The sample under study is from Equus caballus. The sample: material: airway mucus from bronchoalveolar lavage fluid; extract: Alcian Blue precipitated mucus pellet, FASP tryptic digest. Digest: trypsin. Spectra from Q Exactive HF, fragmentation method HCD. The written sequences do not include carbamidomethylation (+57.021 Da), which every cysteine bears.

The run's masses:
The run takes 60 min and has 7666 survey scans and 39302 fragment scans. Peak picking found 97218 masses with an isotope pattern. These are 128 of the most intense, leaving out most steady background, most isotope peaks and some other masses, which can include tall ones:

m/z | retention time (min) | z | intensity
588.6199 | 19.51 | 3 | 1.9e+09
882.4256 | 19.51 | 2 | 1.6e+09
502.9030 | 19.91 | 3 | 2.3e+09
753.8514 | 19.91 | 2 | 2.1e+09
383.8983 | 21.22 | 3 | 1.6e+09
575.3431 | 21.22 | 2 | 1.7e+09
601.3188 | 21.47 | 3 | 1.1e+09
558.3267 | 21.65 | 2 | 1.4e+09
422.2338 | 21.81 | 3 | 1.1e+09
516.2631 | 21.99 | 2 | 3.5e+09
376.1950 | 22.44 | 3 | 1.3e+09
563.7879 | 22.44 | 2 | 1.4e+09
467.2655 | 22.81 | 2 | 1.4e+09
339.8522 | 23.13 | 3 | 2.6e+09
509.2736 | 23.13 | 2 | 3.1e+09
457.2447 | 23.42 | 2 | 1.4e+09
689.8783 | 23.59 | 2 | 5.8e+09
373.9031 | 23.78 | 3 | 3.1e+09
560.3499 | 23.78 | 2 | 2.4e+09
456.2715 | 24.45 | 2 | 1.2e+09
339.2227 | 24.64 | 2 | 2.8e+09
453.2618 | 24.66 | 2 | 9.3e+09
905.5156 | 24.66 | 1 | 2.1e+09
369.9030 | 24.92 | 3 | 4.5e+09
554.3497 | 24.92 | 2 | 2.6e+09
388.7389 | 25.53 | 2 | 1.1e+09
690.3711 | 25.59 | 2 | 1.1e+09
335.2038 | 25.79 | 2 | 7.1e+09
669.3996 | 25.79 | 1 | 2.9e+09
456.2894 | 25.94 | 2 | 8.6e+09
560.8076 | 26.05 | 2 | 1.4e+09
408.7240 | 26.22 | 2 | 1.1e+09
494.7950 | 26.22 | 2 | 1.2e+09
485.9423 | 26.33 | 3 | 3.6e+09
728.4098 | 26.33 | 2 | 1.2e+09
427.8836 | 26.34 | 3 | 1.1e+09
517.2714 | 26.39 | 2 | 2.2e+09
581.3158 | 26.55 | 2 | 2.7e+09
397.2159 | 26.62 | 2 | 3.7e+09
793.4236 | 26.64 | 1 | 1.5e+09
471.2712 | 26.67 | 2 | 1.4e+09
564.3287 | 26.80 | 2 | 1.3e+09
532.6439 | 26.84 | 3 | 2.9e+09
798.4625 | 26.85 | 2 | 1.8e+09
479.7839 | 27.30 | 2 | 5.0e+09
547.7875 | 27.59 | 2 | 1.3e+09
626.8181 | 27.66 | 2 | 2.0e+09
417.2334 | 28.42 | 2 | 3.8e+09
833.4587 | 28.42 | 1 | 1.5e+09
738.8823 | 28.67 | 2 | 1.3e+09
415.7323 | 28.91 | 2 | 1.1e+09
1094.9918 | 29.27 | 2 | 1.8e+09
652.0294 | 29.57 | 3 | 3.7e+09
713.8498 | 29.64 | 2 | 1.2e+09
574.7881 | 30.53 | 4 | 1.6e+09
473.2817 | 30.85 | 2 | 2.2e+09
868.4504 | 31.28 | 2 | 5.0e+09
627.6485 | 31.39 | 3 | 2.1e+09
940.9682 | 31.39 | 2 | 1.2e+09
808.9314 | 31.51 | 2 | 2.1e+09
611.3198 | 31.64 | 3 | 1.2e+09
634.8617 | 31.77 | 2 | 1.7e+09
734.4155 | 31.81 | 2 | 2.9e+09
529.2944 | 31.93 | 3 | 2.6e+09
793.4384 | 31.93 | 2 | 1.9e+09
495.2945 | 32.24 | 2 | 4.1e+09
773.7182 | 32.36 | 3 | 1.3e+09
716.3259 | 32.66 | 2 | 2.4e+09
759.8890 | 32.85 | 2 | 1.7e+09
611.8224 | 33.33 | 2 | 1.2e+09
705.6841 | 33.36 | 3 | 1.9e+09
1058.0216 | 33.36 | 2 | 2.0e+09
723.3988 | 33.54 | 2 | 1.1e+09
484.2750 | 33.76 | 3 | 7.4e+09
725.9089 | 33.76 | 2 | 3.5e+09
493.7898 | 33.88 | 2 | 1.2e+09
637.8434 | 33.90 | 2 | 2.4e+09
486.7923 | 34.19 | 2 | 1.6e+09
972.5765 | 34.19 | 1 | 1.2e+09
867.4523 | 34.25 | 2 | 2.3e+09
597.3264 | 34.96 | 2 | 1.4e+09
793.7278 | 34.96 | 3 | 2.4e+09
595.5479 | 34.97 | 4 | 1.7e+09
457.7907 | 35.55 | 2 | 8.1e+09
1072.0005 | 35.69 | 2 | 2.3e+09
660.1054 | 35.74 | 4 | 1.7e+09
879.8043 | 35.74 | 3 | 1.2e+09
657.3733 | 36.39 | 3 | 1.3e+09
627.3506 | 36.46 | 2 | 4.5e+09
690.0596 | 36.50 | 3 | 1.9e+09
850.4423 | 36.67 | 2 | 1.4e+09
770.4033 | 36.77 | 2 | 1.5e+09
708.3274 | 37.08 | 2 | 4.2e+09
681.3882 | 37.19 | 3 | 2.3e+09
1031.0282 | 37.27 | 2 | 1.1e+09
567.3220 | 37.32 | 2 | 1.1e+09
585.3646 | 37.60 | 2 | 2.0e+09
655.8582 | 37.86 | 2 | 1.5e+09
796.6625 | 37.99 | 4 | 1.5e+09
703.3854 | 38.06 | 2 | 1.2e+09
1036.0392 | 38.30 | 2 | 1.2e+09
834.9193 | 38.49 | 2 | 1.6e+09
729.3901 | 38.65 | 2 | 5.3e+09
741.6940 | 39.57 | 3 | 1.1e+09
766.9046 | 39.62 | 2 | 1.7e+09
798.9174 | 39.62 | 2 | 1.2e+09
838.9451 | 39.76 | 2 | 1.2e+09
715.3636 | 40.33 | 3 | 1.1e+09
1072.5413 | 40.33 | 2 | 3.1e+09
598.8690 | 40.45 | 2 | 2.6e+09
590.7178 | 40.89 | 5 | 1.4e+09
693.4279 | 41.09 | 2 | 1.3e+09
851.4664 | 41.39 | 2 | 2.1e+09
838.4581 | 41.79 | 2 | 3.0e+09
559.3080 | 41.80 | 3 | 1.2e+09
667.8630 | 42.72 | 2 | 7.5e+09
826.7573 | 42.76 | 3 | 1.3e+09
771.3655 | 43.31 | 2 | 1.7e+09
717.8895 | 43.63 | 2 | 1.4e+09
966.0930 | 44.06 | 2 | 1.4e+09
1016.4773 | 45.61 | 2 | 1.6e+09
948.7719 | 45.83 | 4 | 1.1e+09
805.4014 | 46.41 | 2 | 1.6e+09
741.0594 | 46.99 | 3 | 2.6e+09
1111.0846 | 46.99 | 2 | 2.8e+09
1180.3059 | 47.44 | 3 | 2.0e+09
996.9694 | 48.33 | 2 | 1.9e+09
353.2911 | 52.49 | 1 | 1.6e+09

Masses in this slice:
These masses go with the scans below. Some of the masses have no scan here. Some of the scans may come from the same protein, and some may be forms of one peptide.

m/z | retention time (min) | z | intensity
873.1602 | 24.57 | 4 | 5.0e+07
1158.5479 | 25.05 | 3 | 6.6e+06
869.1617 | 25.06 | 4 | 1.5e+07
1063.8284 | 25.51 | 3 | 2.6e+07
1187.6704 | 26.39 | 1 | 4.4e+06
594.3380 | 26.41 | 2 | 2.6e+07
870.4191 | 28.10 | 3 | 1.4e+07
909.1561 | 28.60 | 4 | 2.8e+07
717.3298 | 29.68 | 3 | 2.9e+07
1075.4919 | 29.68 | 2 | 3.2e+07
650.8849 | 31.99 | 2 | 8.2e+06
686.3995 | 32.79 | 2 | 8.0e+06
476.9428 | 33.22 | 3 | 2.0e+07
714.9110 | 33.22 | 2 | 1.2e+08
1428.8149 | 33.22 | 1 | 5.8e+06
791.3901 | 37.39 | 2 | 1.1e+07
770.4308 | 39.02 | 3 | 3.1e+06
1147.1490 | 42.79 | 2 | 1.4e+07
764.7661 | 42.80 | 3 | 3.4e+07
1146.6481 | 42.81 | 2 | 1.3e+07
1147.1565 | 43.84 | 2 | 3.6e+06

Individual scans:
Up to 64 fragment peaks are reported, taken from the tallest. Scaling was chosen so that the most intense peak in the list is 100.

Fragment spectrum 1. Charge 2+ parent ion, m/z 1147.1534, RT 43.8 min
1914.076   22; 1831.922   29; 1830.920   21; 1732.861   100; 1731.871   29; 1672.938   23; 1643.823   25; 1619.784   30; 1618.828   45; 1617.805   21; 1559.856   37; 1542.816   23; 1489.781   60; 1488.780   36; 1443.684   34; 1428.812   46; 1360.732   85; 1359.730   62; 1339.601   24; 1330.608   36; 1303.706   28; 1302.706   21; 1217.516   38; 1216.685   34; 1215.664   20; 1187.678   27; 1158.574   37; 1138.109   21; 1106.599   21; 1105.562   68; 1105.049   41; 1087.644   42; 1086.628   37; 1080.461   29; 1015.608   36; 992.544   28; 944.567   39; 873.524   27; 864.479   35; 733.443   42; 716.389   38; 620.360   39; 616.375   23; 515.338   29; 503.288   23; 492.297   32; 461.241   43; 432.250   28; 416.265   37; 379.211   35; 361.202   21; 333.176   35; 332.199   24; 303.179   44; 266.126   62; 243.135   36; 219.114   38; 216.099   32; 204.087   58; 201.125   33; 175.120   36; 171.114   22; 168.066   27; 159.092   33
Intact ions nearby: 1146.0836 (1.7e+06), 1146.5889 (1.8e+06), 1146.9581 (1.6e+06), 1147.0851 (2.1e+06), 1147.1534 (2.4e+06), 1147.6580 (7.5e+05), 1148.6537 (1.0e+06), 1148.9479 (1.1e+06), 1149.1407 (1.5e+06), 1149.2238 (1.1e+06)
Possible sequences:
* HQILQLMGALSLQGSVLAVGEK selected as M+1, 99%
Explained peaks: {"y3": 333.176, "y4": 432.250, "y5": 503.288, "y6": 616.375, "y12": 1187.678, "y15": 1428.812, "y16": 1559.856, "y17": 1672.938, "y19": 1914.076, "b2": 266.126, "b3": 379.211, "b4": 492.297, "b5": 620.360, "b6": 733.443, "b7": 864.479, "b9": 992.544, "y16-NH3": 1542.816, "b3-H2O": 361.202}

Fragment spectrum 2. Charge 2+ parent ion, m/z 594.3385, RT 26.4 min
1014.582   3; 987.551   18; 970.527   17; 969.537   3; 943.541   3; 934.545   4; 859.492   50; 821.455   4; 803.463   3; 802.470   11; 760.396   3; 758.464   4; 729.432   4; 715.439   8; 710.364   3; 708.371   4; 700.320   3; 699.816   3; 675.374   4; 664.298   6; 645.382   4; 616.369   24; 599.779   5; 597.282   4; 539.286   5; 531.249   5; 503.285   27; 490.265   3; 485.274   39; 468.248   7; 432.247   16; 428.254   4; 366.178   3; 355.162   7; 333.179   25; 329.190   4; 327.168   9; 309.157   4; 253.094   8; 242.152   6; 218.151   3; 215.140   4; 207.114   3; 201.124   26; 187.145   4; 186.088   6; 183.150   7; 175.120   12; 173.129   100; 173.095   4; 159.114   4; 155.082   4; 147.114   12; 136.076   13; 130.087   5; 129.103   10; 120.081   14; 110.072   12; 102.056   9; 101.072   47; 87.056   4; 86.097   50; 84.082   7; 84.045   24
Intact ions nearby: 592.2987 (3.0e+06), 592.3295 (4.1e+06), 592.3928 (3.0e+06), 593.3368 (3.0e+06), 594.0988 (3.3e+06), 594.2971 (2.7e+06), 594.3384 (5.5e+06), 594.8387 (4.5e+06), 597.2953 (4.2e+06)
Possible sequences:
* SLQGSVLAVGEK, 99%
Explained peaks: {"y1": 147.114, "y3": 333.179, "y4": 432.247, "y5": 503.285, "y6": 616.369, "y7": 715.439, "y8": 802.470, "y9": 859.492, "y10": 987.551, "b2": 201.124, "y1-H2O": 129.103, "y1-NH3": 130.087, "y5-H2O": 485.274, "y10-H2O": 969.537, "y10-NH3": 970.527, "a2": 173.129, "QG internal": 186.088, "LQ internal": 242.152, "imm(E-H2O)": 84.045, "imm(K-NH3)": 84.082, "imm(L/I)": 86.097, "imm(Q)": 101.072, "imm(E)": 102.056}

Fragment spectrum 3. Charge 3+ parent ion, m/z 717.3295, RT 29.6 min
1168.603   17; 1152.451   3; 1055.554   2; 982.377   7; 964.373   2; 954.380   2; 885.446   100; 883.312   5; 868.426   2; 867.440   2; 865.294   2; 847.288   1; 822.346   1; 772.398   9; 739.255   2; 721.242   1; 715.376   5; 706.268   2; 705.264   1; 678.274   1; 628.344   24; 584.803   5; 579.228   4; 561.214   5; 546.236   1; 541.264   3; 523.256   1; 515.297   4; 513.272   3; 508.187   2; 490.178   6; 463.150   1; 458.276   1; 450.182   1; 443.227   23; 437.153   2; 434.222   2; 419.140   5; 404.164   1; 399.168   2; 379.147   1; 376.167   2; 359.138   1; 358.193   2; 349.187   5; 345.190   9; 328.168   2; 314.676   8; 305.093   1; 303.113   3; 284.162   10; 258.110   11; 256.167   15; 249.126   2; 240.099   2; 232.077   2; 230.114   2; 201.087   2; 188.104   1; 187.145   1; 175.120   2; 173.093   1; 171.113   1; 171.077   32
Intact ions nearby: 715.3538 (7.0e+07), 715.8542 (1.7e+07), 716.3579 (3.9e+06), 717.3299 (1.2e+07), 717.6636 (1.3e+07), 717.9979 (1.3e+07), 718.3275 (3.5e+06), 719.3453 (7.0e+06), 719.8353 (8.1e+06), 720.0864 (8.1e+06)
Possible sequences:
* EFCAACSGVP(ox)GIP(ox)GSP(ox)GLP(ox)GR, 75%
Explained peaks: {"y1": 175.120, "y3": 345.190, "y4": 458.276, "y5": 515.297, "y6": 628.344, "y6 2+": 314.676, "y7": 715.376, "y7 2+": 358.193, "y8": 772.398, "y9": 885.446, "y9 2+": 443.227, "y11": 1055.554, "y12": 1168.603, "y12 2+": 584.803, "b3": 437.153, "b4": 508.187, "b5": 579.228, "b6": 739.255, "b8": 883.312, "b9": 982.377, "b11": 1152.451, "y7-H2O 2+": 349.187, "y9-H2O": 867.440, "y9-NH3": 868.426, "y9-H2O 2+": 434.222, "b3-H2O": 419.140, "b4-H2O": 490.178, "b5-H2O": 561.214, "b6-H2O": 721.242, "b8-H2O": 865.294, "b9-H2O": 964.373, "a2": 249.126, "a9": 954.380, "P(ox)G internal": 171.077, "GI internal": 171.113, "SP(ox)-CO internal": 173.093, "SP(ox) internal": 201.087, "CA internal": 232.077, "P(ox)GS-H2O internal": 240.099, "P(ox)GS internal": 258.110, "P(ox)GI internal": 284.162, "CAA internal": 303.113, "CSG internal": 305.093, "FCA internal": 379.147, "CSGV internal": 404.164, "FCAA internal": 450.182, "P(ox)GIP(ox)GS internal": 541.264}

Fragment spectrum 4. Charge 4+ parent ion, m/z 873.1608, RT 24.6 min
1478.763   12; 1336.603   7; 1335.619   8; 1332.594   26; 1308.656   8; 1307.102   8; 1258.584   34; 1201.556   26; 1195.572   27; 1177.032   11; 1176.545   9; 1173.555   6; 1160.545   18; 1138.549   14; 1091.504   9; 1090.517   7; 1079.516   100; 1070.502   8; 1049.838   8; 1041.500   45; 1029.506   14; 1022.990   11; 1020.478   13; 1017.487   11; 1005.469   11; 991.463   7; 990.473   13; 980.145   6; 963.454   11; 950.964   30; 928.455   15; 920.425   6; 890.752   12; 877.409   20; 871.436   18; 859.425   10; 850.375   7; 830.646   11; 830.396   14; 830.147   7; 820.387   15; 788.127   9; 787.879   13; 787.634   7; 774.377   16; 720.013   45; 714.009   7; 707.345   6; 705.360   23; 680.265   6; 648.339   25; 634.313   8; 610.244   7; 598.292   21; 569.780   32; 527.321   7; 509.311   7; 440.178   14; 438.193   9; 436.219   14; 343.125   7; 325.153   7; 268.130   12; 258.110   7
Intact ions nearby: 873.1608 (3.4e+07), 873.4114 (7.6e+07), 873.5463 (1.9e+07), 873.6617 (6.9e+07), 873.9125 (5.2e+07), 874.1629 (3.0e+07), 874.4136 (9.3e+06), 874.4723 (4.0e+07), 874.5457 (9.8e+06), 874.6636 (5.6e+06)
Possible sequences:
* GDP(ox)GPP(ox)GPIGPP(ox)GGMP(ox)GSP(ox)GHDGLIGPP(ox)GPP(ox)GERGDK, 70%
* GDP(ox)GPP(ox)GPIGPPGGM(ox)P(ox)GSP(ox)GHDGLIGPP(ox)GPP(ox)GERGDK, 5%
Too few site-determining ions to place the modification firmly.
Explained peaks under the best match: {"y7": 774.377, "y8": 871.436, "y8 2+": 436.219, "y9": 928.455, "y10": 1041.500, "y11": 1138.549, "y11 2+": 569.780, "y12": 1195.572, "y12 2+": 598.292, "y13": 1308.656, "y15": 1478.763, "y19 2+": 950.964, "y19 3+": 634.313, "y21 2+": 1022.990, "y22 2+": 1079.516, "y22 3+": 720.013, "y24 2+": 1173.555, "y26 2+": 1258.584, "y27 2+": 1307.102, "y28 2+": 1335.619, "y28 3+": 890.752, "y32 3+": 1017.487, "y33 3+": 1049.838, "y35 4+": 830.147, "b4": 343.125, "b5": 440.178, "b7": 610.244, "b9": 820.387, "b10": 877.409, "b14": 1201.556, "b15": 1332.594, "b26 2+": 1176.545, "y22-H2O 2+": 1070.502, "a3": 258.110, "P(ox)GP internal": 268.130, "GPP(ox)G internal": 325.153, "y35 4+ iso1": 830.396, "y35 4+ iso2": 830.646}

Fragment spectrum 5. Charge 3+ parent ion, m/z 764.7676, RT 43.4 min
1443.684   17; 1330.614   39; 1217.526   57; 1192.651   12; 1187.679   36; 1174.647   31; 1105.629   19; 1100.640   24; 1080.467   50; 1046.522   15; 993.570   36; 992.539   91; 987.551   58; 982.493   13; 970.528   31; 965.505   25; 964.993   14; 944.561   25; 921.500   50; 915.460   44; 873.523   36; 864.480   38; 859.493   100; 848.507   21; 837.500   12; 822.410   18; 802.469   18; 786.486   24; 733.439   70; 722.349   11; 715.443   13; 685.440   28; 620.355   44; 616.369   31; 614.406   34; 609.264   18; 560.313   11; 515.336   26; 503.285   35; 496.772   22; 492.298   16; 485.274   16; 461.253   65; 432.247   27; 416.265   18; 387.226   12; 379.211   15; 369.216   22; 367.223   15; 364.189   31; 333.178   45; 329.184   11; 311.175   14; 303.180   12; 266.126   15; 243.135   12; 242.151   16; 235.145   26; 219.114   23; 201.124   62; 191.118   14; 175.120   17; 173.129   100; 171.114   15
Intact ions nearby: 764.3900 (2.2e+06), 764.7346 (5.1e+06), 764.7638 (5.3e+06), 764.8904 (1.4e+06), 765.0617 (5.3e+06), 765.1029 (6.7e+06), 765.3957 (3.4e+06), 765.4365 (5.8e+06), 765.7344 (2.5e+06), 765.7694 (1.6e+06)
Relative to scan 2, this peptide measures about 1104.62 Da heavier. Recurring here: scan 2's y3, y4, y5, y6, y7, y8, y9 and y10.
Possible sequences:
* HQILQLMGALSLQGSVLAVGEK, 99%
Explained peaks: {"y3": 333.178, "y4": 432.247, "y5": 503.285, "y6": 616.369, "y7": 715.443, "y8": 802.469, "y9": 859.493, "y10": 987.551, "y11": 1100.640, "y12": 1187.679, "b2": 266.126, "b3": 379.211, "b4": 492.298, "b5": 620.355, "b6": 733.439, "b6 2+": 367.223, "b7": 864.480, "b8": 921.500, "b8 2+": 461.253, "b9": 992.539, "b9 2+": 496.772, "b10": 1105.629, "b11": 1192.651, "y5-H2O": 485.274, "y10-NH3": 970.528, "b11-H2O": 1174.647, "AV internal": 171.114, "LS-CO internal": 173.129, "LS internal": 201.124, "QI internal": 242.151, "SLQ-H2O internal": 311.175, "SLQ internal": 329.184}

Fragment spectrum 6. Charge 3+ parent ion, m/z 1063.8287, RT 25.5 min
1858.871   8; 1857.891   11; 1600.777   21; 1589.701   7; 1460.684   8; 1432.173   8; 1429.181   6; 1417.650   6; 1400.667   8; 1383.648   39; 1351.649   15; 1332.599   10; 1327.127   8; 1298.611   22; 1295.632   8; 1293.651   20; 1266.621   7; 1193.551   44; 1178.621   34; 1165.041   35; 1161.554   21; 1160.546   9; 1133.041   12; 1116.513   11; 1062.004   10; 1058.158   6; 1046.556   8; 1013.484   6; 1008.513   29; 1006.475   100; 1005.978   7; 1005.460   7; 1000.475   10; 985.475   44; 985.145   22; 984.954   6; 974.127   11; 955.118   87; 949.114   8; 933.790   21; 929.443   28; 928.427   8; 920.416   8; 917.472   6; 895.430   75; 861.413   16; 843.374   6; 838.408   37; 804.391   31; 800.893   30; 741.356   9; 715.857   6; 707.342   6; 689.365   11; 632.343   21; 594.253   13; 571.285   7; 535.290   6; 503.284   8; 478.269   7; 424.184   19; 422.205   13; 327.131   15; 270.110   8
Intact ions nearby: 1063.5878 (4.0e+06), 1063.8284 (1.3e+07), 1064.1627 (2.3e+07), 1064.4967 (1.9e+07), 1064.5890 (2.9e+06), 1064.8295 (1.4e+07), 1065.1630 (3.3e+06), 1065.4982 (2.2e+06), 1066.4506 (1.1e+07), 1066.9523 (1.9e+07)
Possible sequences:
* GDPGPP(ox)GPIGPP(ox)GGM(ox)P(ox)GSP(ox)GHDGLIGPP(ox)GPP(ox)GER, 65%
Explained peaks: {"y5": 571.285, "y7": 741.356, "y8": 838.408, "y9": 895.430, "y10": 1008.513, "y12": 1178.621, "y13": 1293.651, "y14 2+": 715.857, "y16": 1600.777, "y16 2+": 800.893, "y19": 1857.891, "y19 2+": 929.443, "y23 2+": 1116.513, "y24 2+": 1165.041, "y25 2+": 1193.551, "y27 2+": 1298.611, "y28 2+": 1327.127, "y29 2+": 1383.648, "y30 2+": 1432.173, "y31 2+": 1460.684, "y31 3+": 974.127, "y32 3+": 1006.475, "b3": 270.110, "b4": 327.131, "b5": 424.184, "b7": 594.253, "b9": 804.391, "b10": 861.413, "b15": 1332.599, "b18": 1589.701, "y14-NH3 2+": 707.342, "y24-CH4SO 2+": 1133.041, "y27-CH4SO 2+": 1266.621, "y29-CH4SO 2+": 1351.649, "precursor-NH3 3+": 1058.158, "PGPP(ox)G internal": 422.205, "PP(ox)GPI internal": 478.269, "PP(ox)GPIG internal": 535.290}

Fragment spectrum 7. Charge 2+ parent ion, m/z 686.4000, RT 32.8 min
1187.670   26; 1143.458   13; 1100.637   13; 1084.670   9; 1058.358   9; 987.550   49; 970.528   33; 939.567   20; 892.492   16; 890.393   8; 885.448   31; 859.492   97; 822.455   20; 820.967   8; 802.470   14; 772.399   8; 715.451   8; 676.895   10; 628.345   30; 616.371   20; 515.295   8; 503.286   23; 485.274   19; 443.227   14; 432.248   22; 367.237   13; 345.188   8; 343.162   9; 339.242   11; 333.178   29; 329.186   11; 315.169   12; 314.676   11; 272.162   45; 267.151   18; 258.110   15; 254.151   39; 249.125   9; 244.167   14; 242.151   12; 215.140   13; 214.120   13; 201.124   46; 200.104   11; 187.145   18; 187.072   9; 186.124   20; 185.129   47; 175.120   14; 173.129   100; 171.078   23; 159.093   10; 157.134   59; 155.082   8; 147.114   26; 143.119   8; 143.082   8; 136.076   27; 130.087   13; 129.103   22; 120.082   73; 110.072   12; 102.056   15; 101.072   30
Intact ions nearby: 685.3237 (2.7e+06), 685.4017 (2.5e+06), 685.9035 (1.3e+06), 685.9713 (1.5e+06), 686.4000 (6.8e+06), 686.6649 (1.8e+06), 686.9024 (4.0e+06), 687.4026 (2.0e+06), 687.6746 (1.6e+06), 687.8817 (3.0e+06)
Relative to scan 2, the neutral mass is about 184.12 Da heavier. Shared peaks include that scan's y1, y3, y4, y5, y6, y8, y9 and y10.
Possible sequences:
* ALSLQGSVLAVGEK, 99%
Explained peaks: {"y1": 147.114, "y3": 333.178, "y4": 432.248, "y5": 503.286, "y6": 616.371, "y8": 802.470, "y9": 859.492, "y10": 987.550, "y11": 1100.637, "y12": 1187.670, "b2": 185.129, "b3": 272.162, "y1-H2O": 129.103, "y1-NH3": 130.087, "y3-H2O": 315.169, "y5-H2O": 485.274, "y10-NH3": 970.528, "b3-H2O": 254.151, "b4-H2O": 367.237, "a2": 157.134, "a3": 244.167, "LS-CO internal": 173.129, "GE internal": 187.072, "LS internal": 201.124, "LQ internal": 242.151, "SLQ internal": 329.186, "imm(Q)": 101.072, "imm(E)": 102.056}

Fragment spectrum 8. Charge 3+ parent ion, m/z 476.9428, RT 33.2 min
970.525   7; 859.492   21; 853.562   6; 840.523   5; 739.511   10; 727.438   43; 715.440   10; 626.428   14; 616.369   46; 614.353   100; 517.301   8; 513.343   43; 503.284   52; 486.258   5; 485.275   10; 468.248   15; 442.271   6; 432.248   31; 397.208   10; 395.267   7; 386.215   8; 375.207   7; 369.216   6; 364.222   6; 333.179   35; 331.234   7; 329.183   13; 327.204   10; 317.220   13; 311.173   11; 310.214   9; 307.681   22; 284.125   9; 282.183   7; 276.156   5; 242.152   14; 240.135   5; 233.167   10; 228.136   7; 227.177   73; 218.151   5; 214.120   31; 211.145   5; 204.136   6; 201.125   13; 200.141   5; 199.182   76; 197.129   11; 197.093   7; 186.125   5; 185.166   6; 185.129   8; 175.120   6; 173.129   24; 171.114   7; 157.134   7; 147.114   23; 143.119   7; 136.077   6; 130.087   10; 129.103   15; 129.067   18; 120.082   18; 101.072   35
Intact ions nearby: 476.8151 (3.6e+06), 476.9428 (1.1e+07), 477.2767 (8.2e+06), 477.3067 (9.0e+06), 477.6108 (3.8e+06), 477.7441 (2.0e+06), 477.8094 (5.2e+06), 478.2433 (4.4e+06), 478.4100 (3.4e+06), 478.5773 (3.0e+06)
Relative to scan 7, the neutral mass is about 57.02 Da heavier. Shared peaks include that scan's y1, y3, y4, y5, y6 and y9. Shifted by that mass: scan 7's b2 to 242.152 (b3 here), b3 to 329.183 (b4 here).
Possible sequences:
* GALSLQGSVLAVGEK, 99%
Explained peaks: {"y1": 147.114, "y2": 276.156, "y3": 333.179, "y4": 432.248, "y5": 503.284, "y6": 616.369, "y7": 715.440, "y9": 859.492, "b2": 129.067, "b3": 242.152, "b4": 329.183, "b5": 442.271, "y1-H2O": 129.103, "y1-NH3": 130.087, "y5-H2O": 485.275, "y5-NH3": 486.258, "y10-NH3": 970.525, "b4-H2O": 311.173, "a2": 101.072, "AVG internal": 228.136}

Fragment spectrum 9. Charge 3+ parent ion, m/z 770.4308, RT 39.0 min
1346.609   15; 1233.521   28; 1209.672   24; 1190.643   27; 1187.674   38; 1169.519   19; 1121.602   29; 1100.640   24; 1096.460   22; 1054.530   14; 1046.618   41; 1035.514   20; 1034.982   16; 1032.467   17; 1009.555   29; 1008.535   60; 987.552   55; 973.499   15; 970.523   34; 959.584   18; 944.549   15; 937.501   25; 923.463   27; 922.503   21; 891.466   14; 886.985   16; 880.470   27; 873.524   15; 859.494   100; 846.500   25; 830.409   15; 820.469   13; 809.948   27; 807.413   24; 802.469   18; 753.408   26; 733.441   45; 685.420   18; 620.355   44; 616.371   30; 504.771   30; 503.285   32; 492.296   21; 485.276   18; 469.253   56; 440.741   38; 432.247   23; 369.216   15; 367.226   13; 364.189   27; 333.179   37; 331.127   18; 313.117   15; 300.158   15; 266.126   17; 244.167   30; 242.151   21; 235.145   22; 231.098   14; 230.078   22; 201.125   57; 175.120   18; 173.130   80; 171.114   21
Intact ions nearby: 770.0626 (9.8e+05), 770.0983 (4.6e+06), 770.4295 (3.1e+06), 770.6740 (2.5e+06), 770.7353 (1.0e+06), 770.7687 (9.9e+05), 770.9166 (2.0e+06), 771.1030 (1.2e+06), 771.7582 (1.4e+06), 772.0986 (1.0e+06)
Possible sequences:
* HQILQLM(ox)GALSLQGSVLAVGEK selected as M+1, 99%
Explained peaks: {"y3": 333.179, "y4": 432.247, "y5": 503.285, "y6": 616.371, "y8": 802.469, "y9": 859.494, "y10": 987.552, "y11": 1100.640, "y12": 1187.674, "b2": 266.126, "b4": 492.296, "b5": 620.355, "b6": 733.441, "b6 2+": 367.226, "b7": 880.470, "b7 2+": 440.741, "b8": 937.501, "b8 2+": 469.253, "b9": 1008.535, "b9 2+": 504.771, "y5-H2O": 485.276, "y10-NH3": 970.523, "b11-H2O": 1190.643, "AV internal": 171.114, "LS-CO internal": 173.130, "LS internal": 201.125, "QI internal": 242.151}

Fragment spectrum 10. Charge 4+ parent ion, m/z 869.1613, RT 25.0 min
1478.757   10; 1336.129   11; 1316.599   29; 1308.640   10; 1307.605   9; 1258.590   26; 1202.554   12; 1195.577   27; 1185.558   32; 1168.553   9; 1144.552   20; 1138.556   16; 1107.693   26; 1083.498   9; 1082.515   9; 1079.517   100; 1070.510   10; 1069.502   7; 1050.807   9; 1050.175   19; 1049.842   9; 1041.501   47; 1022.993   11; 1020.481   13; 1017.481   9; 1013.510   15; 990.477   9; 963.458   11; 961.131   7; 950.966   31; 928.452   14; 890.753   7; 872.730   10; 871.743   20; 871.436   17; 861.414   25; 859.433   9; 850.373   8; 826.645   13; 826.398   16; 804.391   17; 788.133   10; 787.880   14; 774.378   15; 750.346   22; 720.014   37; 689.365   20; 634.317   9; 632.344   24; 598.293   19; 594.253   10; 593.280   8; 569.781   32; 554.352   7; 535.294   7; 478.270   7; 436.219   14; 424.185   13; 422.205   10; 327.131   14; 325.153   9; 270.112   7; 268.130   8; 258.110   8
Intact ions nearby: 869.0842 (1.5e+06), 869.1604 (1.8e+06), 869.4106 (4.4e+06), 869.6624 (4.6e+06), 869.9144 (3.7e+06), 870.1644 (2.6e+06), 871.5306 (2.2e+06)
Possible sequences:
* GDPGPP(ox)GPIGPP(ox)GGMP(ox)GSP(ox)GHDGLIGPP(ox)GPP(ox)GERGDK, 65%
Explained peaks: {"y7": 774.378, "y8": 871.436, "y8 2+": 436.219, "y9": 928.452, "y10": 1041.501, "y11": 1138.556, "y11 2+": 569.781, "y12": 1195.577, "y12 2+": 598.293, "y15": 1478.757, "y19 2+": 950.966, "y19 3+": 634.317, "y21 2+": 1022.993, "y22 2+": 1079.517, "y22 3+": 720.014, "y26 2+": 1258.590, "y27 3+": 871.743, "y28 3+": 890.753, "y32 3+": 1017.481, "y33 3+": 1049.842, "b3": 270.112, "b4": 327.131, "b5": 424.185, "b7": 594.253, "b9": 804.391, "b10": 861.414, "b14": 1185.558, "b15": 1316.599, "y22-H2O 2+": 1070.510, "P(ox)GS internal": 258.110, "GPP(ox) internal": 268.130, "GPP(ox)G internal": 325.153, "PGPP(ox)G internal": 422.205, "PP(ox)GPI internal": 478.270, "PP(ox)GPIG internal": 535.294, "y33 3+ iso1": 1050.175}

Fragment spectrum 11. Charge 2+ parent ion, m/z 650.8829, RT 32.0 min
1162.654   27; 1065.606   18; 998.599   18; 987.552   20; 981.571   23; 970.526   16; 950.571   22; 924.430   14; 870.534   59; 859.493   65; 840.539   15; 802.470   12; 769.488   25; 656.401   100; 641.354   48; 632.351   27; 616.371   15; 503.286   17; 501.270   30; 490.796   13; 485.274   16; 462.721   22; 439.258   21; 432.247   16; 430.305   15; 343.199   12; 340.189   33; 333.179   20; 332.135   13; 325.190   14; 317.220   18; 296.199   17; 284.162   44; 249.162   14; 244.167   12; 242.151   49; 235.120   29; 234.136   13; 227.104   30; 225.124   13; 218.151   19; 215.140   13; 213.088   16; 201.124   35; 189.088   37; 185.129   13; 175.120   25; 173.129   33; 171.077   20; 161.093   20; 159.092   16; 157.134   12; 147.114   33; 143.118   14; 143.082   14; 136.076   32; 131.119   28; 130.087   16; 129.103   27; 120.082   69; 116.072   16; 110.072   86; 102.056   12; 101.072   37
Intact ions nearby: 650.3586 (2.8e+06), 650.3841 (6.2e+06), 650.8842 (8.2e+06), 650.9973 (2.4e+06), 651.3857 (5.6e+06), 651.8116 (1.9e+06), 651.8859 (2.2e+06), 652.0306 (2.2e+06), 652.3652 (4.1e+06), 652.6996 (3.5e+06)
Against scan 7, the neutral mass is about 71.03 Da lighter. The peaks in common include that scan's y1, y3, y4, y5, y6, y8, y9 and y10. Moved by the same mass: scan 7's b3 to 201.124 (b2 here).
Possible sequences:
* LSLQGSVLAVGEK, 99%
Explained peaks: {"y1": 147.114, "y3": 333.179, "y4": 432.247, "y5": 503.286, "y6": 616.371, "y8": 802.470, "y9": 859.493, "y10": 987.552, "b2": 201.124, "y1-H2O": 129.103, "y1-NH3": 130.087, "y5-H2O": 485.274, "y10-NH3": 970.526, "b3-H2O": 296.199, "b10-H2O": 950.571, "a2": 173.129, "imm(Q)": 101.072, "imm(E)": 102.056}

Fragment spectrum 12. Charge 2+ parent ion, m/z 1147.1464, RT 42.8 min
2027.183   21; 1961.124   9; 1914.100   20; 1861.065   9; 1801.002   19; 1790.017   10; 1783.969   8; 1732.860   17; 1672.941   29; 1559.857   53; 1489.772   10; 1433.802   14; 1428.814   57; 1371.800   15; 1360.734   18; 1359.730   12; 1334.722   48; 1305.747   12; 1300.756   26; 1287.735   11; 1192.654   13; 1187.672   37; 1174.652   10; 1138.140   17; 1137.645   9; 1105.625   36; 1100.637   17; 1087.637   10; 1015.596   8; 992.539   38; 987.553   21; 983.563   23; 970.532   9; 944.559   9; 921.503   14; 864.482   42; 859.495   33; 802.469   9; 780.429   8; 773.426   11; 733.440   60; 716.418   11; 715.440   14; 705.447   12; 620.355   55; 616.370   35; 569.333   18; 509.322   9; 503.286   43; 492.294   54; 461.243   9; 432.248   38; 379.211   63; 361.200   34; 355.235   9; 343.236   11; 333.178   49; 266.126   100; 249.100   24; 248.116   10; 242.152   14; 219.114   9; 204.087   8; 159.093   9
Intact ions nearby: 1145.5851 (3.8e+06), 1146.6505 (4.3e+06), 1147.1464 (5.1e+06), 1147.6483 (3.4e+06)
Possible sequences:
* HQILQLMGALSLQGSVLAVGEK selected as M+1, 99%
Explained peaks: {"y3": 333.178, "y4": 432.248, "y5": 503.286, "y6": 616.370, "y7": 715.440, "y8": 802.469, "y9": 859.495, "y10": 987.553, "y11": 1100.637, "y12": 1187.672, "y13": 1300.756, "y14": 1371.800, "y15": 1428.814, "y16": 1559.857, "y16 2+": 780.429, "y17": 1672.941, "y18": 1801.002, "y19": 1914.100, "y20": 2027.183, "b2": 266.126, "b3": 379.211, "b4": 492.294, "b5": 620.355, "b6": 733.440, "b7": 864.482, "b8": 921.503, "b9": 992.539, "b10": 1105.625, "b11": 1192.654, "b12": 1305.747, "b13": 1433.802, "b17": 1790.017, "y10-NH3": 970.532, "y18-NH3": 1783.969, "b2-H2O": 248.116, "b2-NH3": 249.100, "b3-H2O": 361.200, "b6-NH3": 716.418, "b11-H2O": 1174.652, "b12-H2O": 1287.735, "a6": 705.447, "precursor-H2O 2+": 1137.645, "precursor-NH3 2+": 1138.140, "QI internal": 242.152, "QIL internal": 355.235}

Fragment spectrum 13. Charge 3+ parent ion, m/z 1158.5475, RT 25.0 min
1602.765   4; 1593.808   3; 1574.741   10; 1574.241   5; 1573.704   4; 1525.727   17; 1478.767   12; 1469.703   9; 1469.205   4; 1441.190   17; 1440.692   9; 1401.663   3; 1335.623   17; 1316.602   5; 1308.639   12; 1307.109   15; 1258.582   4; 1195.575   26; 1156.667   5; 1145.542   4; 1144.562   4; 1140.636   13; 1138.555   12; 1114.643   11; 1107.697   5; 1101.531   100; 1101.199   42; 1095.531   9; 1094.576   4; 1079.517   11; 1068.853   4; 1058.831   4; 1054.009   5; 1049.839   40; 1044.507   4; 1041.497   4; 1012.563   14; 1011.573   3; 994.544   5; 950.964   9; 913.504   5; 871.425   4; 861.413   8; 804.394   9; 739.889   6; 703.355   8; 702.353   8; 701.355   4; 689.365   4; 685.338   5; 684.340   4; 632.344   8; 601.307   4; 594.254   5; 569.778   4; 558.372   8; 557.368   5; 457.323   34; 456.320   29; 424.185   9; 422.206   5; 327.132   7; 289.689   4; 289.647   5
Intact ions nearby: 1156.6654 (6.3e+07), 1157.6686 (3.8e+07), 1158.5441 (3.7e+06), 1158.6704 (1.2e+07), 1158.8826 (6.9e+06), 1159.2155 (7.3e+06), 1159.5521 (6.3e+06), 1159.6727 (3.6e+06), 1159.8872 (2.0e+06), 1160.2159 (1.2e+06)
Possible sequences:
* GDPGPP(ox)GPIGPP(ox)GGMP(ox)GSP(ox)GHDGLIGPP(ox)GPP(ox)GERGDK, 35%
Explained peaks: {"y8": 871.425, "y10": 1041.497, "y11": 1138.555, "y11 2+": 569.778, "y12": 1195.575, "y15": 1478.767, "y15 2+": 739.889, "y16": 1593.808, "y19 2+": 950.964, "y22 2+": 1079.517, "y26 2+": 1258.582, "y27 2+": 1307.109, "y28 2+": 1335.623, "y30 2+": 1440.692, "y31 2+": 1469.205, "y32 2+": 1525.727, "y33 2+": 1574.241, "y34 2+": 1602.765, "y35 3+": 1101.199, "b4": 327.132, "b5": 424.185, "b7": 594.254, "b9": 804.394, "b10": 861.413, "b15": 1316.602, "b18": 1573.704, "PGPP(ox)G internal": 422.206, "y35 3+ iso1": 1101.531, "y30 2+ iso1": 1441.190, "y31 2+ iso1": 1469.703, "y33 2+ iso1": 1574.741}

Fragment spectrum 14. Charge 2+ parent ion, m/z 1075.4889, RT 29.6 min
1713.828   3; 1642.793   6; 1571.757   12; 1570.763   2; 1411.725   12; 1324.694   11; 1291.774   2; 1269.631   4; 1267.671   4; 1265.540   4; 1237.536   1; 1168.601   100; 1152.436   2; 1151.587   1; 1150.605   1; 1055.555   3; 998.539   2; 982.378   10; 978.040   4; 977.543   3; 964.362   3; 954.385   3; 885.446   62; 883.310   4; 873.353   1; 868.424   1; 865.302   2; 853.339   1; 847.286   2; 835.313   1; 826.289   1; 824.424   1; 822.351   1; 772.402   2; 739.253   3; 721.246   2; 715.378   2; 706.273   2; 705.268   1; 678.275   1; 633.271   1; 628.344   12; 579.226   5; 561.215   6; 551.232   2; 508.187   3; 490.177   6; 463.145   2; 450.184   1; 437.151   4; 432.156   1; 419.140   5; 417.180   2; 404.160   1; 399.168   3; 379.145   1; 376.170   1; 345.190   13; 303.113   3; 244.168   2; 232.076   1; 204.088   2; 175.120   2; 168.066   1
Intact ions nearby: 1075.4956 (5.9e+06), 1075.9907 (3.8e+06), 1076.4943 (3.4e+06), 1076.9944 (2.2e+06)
Possible sequences:
* EFCAACSGVP(ox)GIP(ox)GSP(ox)GLP(ox)GR, 75%
Explained peaks: {"y1": 175.120, "y3": 345.190, "y6": 628.344, "y7": 715.378, "y8": 772.402, "y9": 885.446, "y10": 998.539, "y11": 1055.555, "y12": 1168.601, "y13": 1267.671, "y14": 1324.694, "y15": 1411.725, "y16": 1571.757, "y17": 1642.793, "y18": 1713.828, "b3": 437.151, "b4": 508.187, "b5": 579.226, "b6": 739.253, "b7": 826.289, "b8": 883.310, "b9": 982.378, "b12": 1265.540, "y9-NH3": 868.424, "b3-H2O": 419.140, "b4-H2O": 490.177, "b5-H2O": 561.215, "b6-H2O": 721.246, "b8-H2O": 865.302, "b9-H2O": 964.362, "a5": 551.232, "a9": 954.385, "a12": 1237.536, "CA internal": 232.076, "CAA internal": 303.113, "FCA internal": 379.145, "CSGV internal": 404.160, "FCAA internal": 450.184, "CAAC internal": 463.145}

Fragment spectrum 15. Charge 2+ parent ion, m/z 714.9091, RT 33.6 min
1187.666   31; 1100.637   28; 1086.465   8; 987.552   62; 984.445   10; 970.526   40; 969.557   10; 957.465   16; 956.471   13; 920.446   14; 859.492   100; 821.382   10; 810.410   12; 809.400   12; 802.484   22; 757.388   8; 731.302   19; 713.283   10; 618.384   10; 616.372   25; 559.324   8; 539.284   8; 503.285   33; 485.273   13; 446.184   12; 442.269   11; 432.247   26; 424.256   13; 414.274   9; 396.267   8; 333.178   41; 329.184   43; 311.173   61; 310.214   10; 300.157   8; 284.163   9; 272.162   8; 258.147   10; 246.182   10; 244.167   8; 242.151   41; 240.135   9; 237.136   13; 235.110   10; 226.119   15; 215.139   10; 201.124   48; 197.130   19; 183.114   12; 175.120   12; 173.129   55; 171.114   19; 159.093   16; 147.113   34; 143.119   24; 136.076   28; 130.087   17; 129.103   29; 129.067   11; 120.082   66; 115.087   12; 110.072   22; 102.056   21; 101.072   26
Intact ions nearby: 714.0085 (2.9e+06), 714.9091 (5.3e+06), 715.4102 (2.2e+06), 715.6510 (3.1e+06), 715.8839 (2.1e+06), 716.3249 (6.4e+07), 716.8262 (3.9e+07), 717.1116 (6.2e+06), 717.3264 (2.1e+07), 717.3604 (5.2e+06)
Same neutral mass as scan 8, at another charge and at about the same time. Recurring here: scan 8's b4, b5, y1, y3, y4, y5, y6 and y9.
Possible sequences:
* GALSLQGSVLAVGEK, 99%
Explained peaks: {"y1": 147.113, "y3": 333.178, "y4": 432.247, "y5": 503.285, "y6": 616.372, "y9": 859.492, "y10": 987.552, "y11": 1100.637, "y12": 1187.666, "b2": 129.067, "b3": 242.151, "b4": 329.184, "b5": 442.269, "y1-H2O": 129.103, "y1-NH3": 130.087, "y2-H2O": 258.147, "y5-H2O": 485.273, "y10-NH3": 970.526, "b4-H2O": 311.173, "b5-H2O": 424.256, "a2": 101.072, "a5": 414.274, "AV-CO internal": 143.119, "AV internal": 171.114, "LS-CO internal": 173.129, "LS-H2O internal": 183.114, "LS internal": 201.124, "ALS internal": 272.162, "imm(E)": 102.056}

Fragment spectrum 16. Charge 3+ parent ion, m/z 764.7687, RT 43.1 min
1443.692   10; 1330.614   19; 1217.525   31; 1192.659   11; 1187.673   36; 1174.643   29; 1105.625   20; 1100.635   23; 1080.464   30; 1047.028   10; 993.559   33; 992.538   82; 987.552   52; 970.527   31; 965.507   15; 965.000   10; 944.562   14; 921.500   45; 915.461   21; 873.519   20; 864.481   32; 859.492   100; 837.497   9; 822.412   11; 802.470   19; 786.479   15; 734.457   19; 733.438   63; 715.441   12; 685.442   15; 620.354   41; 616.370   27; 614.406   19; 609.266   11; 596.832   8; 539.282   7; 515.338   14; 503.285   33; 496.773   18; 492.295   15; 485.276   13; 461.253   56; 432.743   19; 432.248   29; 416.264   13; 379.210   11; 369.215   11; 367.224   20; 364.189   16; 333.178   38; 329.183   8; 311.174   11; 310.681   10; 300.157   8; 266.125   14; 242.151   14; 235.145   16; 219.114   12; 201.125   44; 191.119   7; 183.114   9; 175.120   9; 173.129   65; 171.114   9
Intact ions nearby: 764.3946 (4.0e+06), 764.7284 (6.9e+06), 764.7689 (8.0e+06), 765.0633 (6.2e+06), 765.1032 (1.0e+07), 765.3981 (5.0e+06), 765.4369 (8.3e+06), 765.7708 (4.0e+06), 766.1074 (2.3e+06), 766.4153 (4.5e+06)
Same precursor as scan 5 and at about the same time. Recurring here: that scan's y5, y6, y7, y8, y9, y10, y11 and y12.
Possible sequences:
* HQILQLMGALSLQGSVLAVGEK, 99%
Explained peaks: {"y3": 333.178, "y4": 432.248, "y5": 503.285, "y6": 616.370, "y7": 715.441, "y8": 802.470, "y9": 859.492, "y10": 987.552, "y11": 1100.635, "y12": 1187.673, "b2": 266.125, "b3": 379.210, "b4": 492.295, "b5": 620.354, "b5 2+": 310.681, "b6": 733.438, "b6 2+": 367.224, "b7": 864.481, "b7 2+": 432.743, "b8": 921.500, "b8 2+": 461.253, "b9": 992.538, "b9 2+": 496.773, "b10": 1105.625, "b11": 1192.659, "b11 2+": 596.832, "y5-H2O": 485.276, "y10-NH3": 970.527, "b11-H2O": 1174.643, "AV internal": 171.114, "LS-CO internal": 173.129, "LS-H2O internal": 183.114, "LS internal": 201.125, "QI internal": 242.151, "SLQ-H2O internal": 311.174, "SLQ internal": 329.183}

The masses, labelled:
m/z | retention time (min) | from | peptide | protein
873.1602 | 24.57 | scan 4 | GDP(ox)GPP(ox)GPIGPP(ox)GGMP(ox)GSP(ox)GHDGLIGPP(ox)GPP(ox)GERGDK (uncertain) | SFTPA1, if the peptide is right
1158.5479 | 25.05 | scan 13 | GDPGPP(ox)GPIGPP(ox)GGMP(ox)GSP(ox)GHDGLIGPP(ox)GPP(ox)GERGDK (only a guess) | SFTPA1, if the peptide is right
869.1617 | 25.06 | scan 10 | GDPGPP(ox)GPIGPP(ox)GGMP(ox)GSP(ox)GHDGLIGPP(ox)GPP(ox)GERGDK (uncertain) | SFTPA1, if the peptide is right
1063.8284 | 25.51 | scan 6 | GDPGPP(ox)GPIGPP(ox)GGM(ox)P(ox)GSP(ox)GHDGLIGPP(ox)GPP(ox)GER (uncertain) | SFTPA1, if the peptide is right
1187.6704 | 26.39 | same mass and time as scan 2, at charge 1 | SLQGSVLAVGEK | a variant or close relative of SFTPA1
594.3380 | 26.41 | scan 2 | SLQGSVLAVGEK | a variant or close relative of SFTPA1
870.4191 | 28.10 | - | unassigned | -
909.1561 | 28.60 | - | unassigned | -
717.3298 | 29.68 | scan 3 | EFCAACSGVP(ox)GIP(ox)GSP(ox)GLP(ox)GR (uncertain) | SFTPA1, if the peptide is right
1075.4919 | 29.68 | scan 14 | EFCAACSGVP(ox)GIP(ox)GSP(ox)GLP(ox)GR (uncertain) | SFTPA1, if the peptide is right
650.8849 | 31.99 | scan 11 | LSLQGSVLAVGEK | a variant or close relative of SFTPA1
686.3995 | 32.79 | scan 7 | ALSLQGSVLAVGEK | a variant or close relative of SFTPA1
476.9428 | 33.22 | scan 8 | GALSLQGSVLAVGEK | a variant or close relative of SFTPA1
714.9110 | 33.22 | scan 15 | GALSLQGSVLAVGEK | a variant or close relative of SFTPA1
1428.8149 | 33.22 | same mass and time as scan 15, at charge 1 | GALSLQGSVLAVGEK | a variant or close relative of SFTPA1
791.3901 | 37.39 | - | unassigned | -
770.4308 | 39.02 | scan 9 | HQILQLM(ox)GALSLQGSVLAVGEK selected as M+1 | a variant or close relative of SFTPA1
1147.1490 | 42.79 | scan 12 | HQILQLMGALSLQGSVLAVGEK selected as M+1 | a variant or close relative of SFTPA1
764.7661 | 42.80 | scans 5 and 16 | HQILQLMGALSLQGSVLAVGEK | a variant or close relative of SFTPA1
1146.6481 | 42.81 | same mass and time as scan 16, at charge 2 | HQILQLMGALSLQGSVLAVGEK | a variant or close relative of SFTPA1
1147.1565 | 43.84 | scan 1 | HQILQLMGALSLQGSVLAVGEK selected as M+1 | a variant or close relative of SFTPA1

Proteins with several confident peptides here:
- Scans 1, 2, 5, 7, 8, 9, 11, 12, 15 and 16: 5 peptides of Pulmonary surfactant-associated protein A (SFTPA1, Q95L88) or of its close relatives. Scans 3, 4, 6, 10, 13 and 14 may belong here too.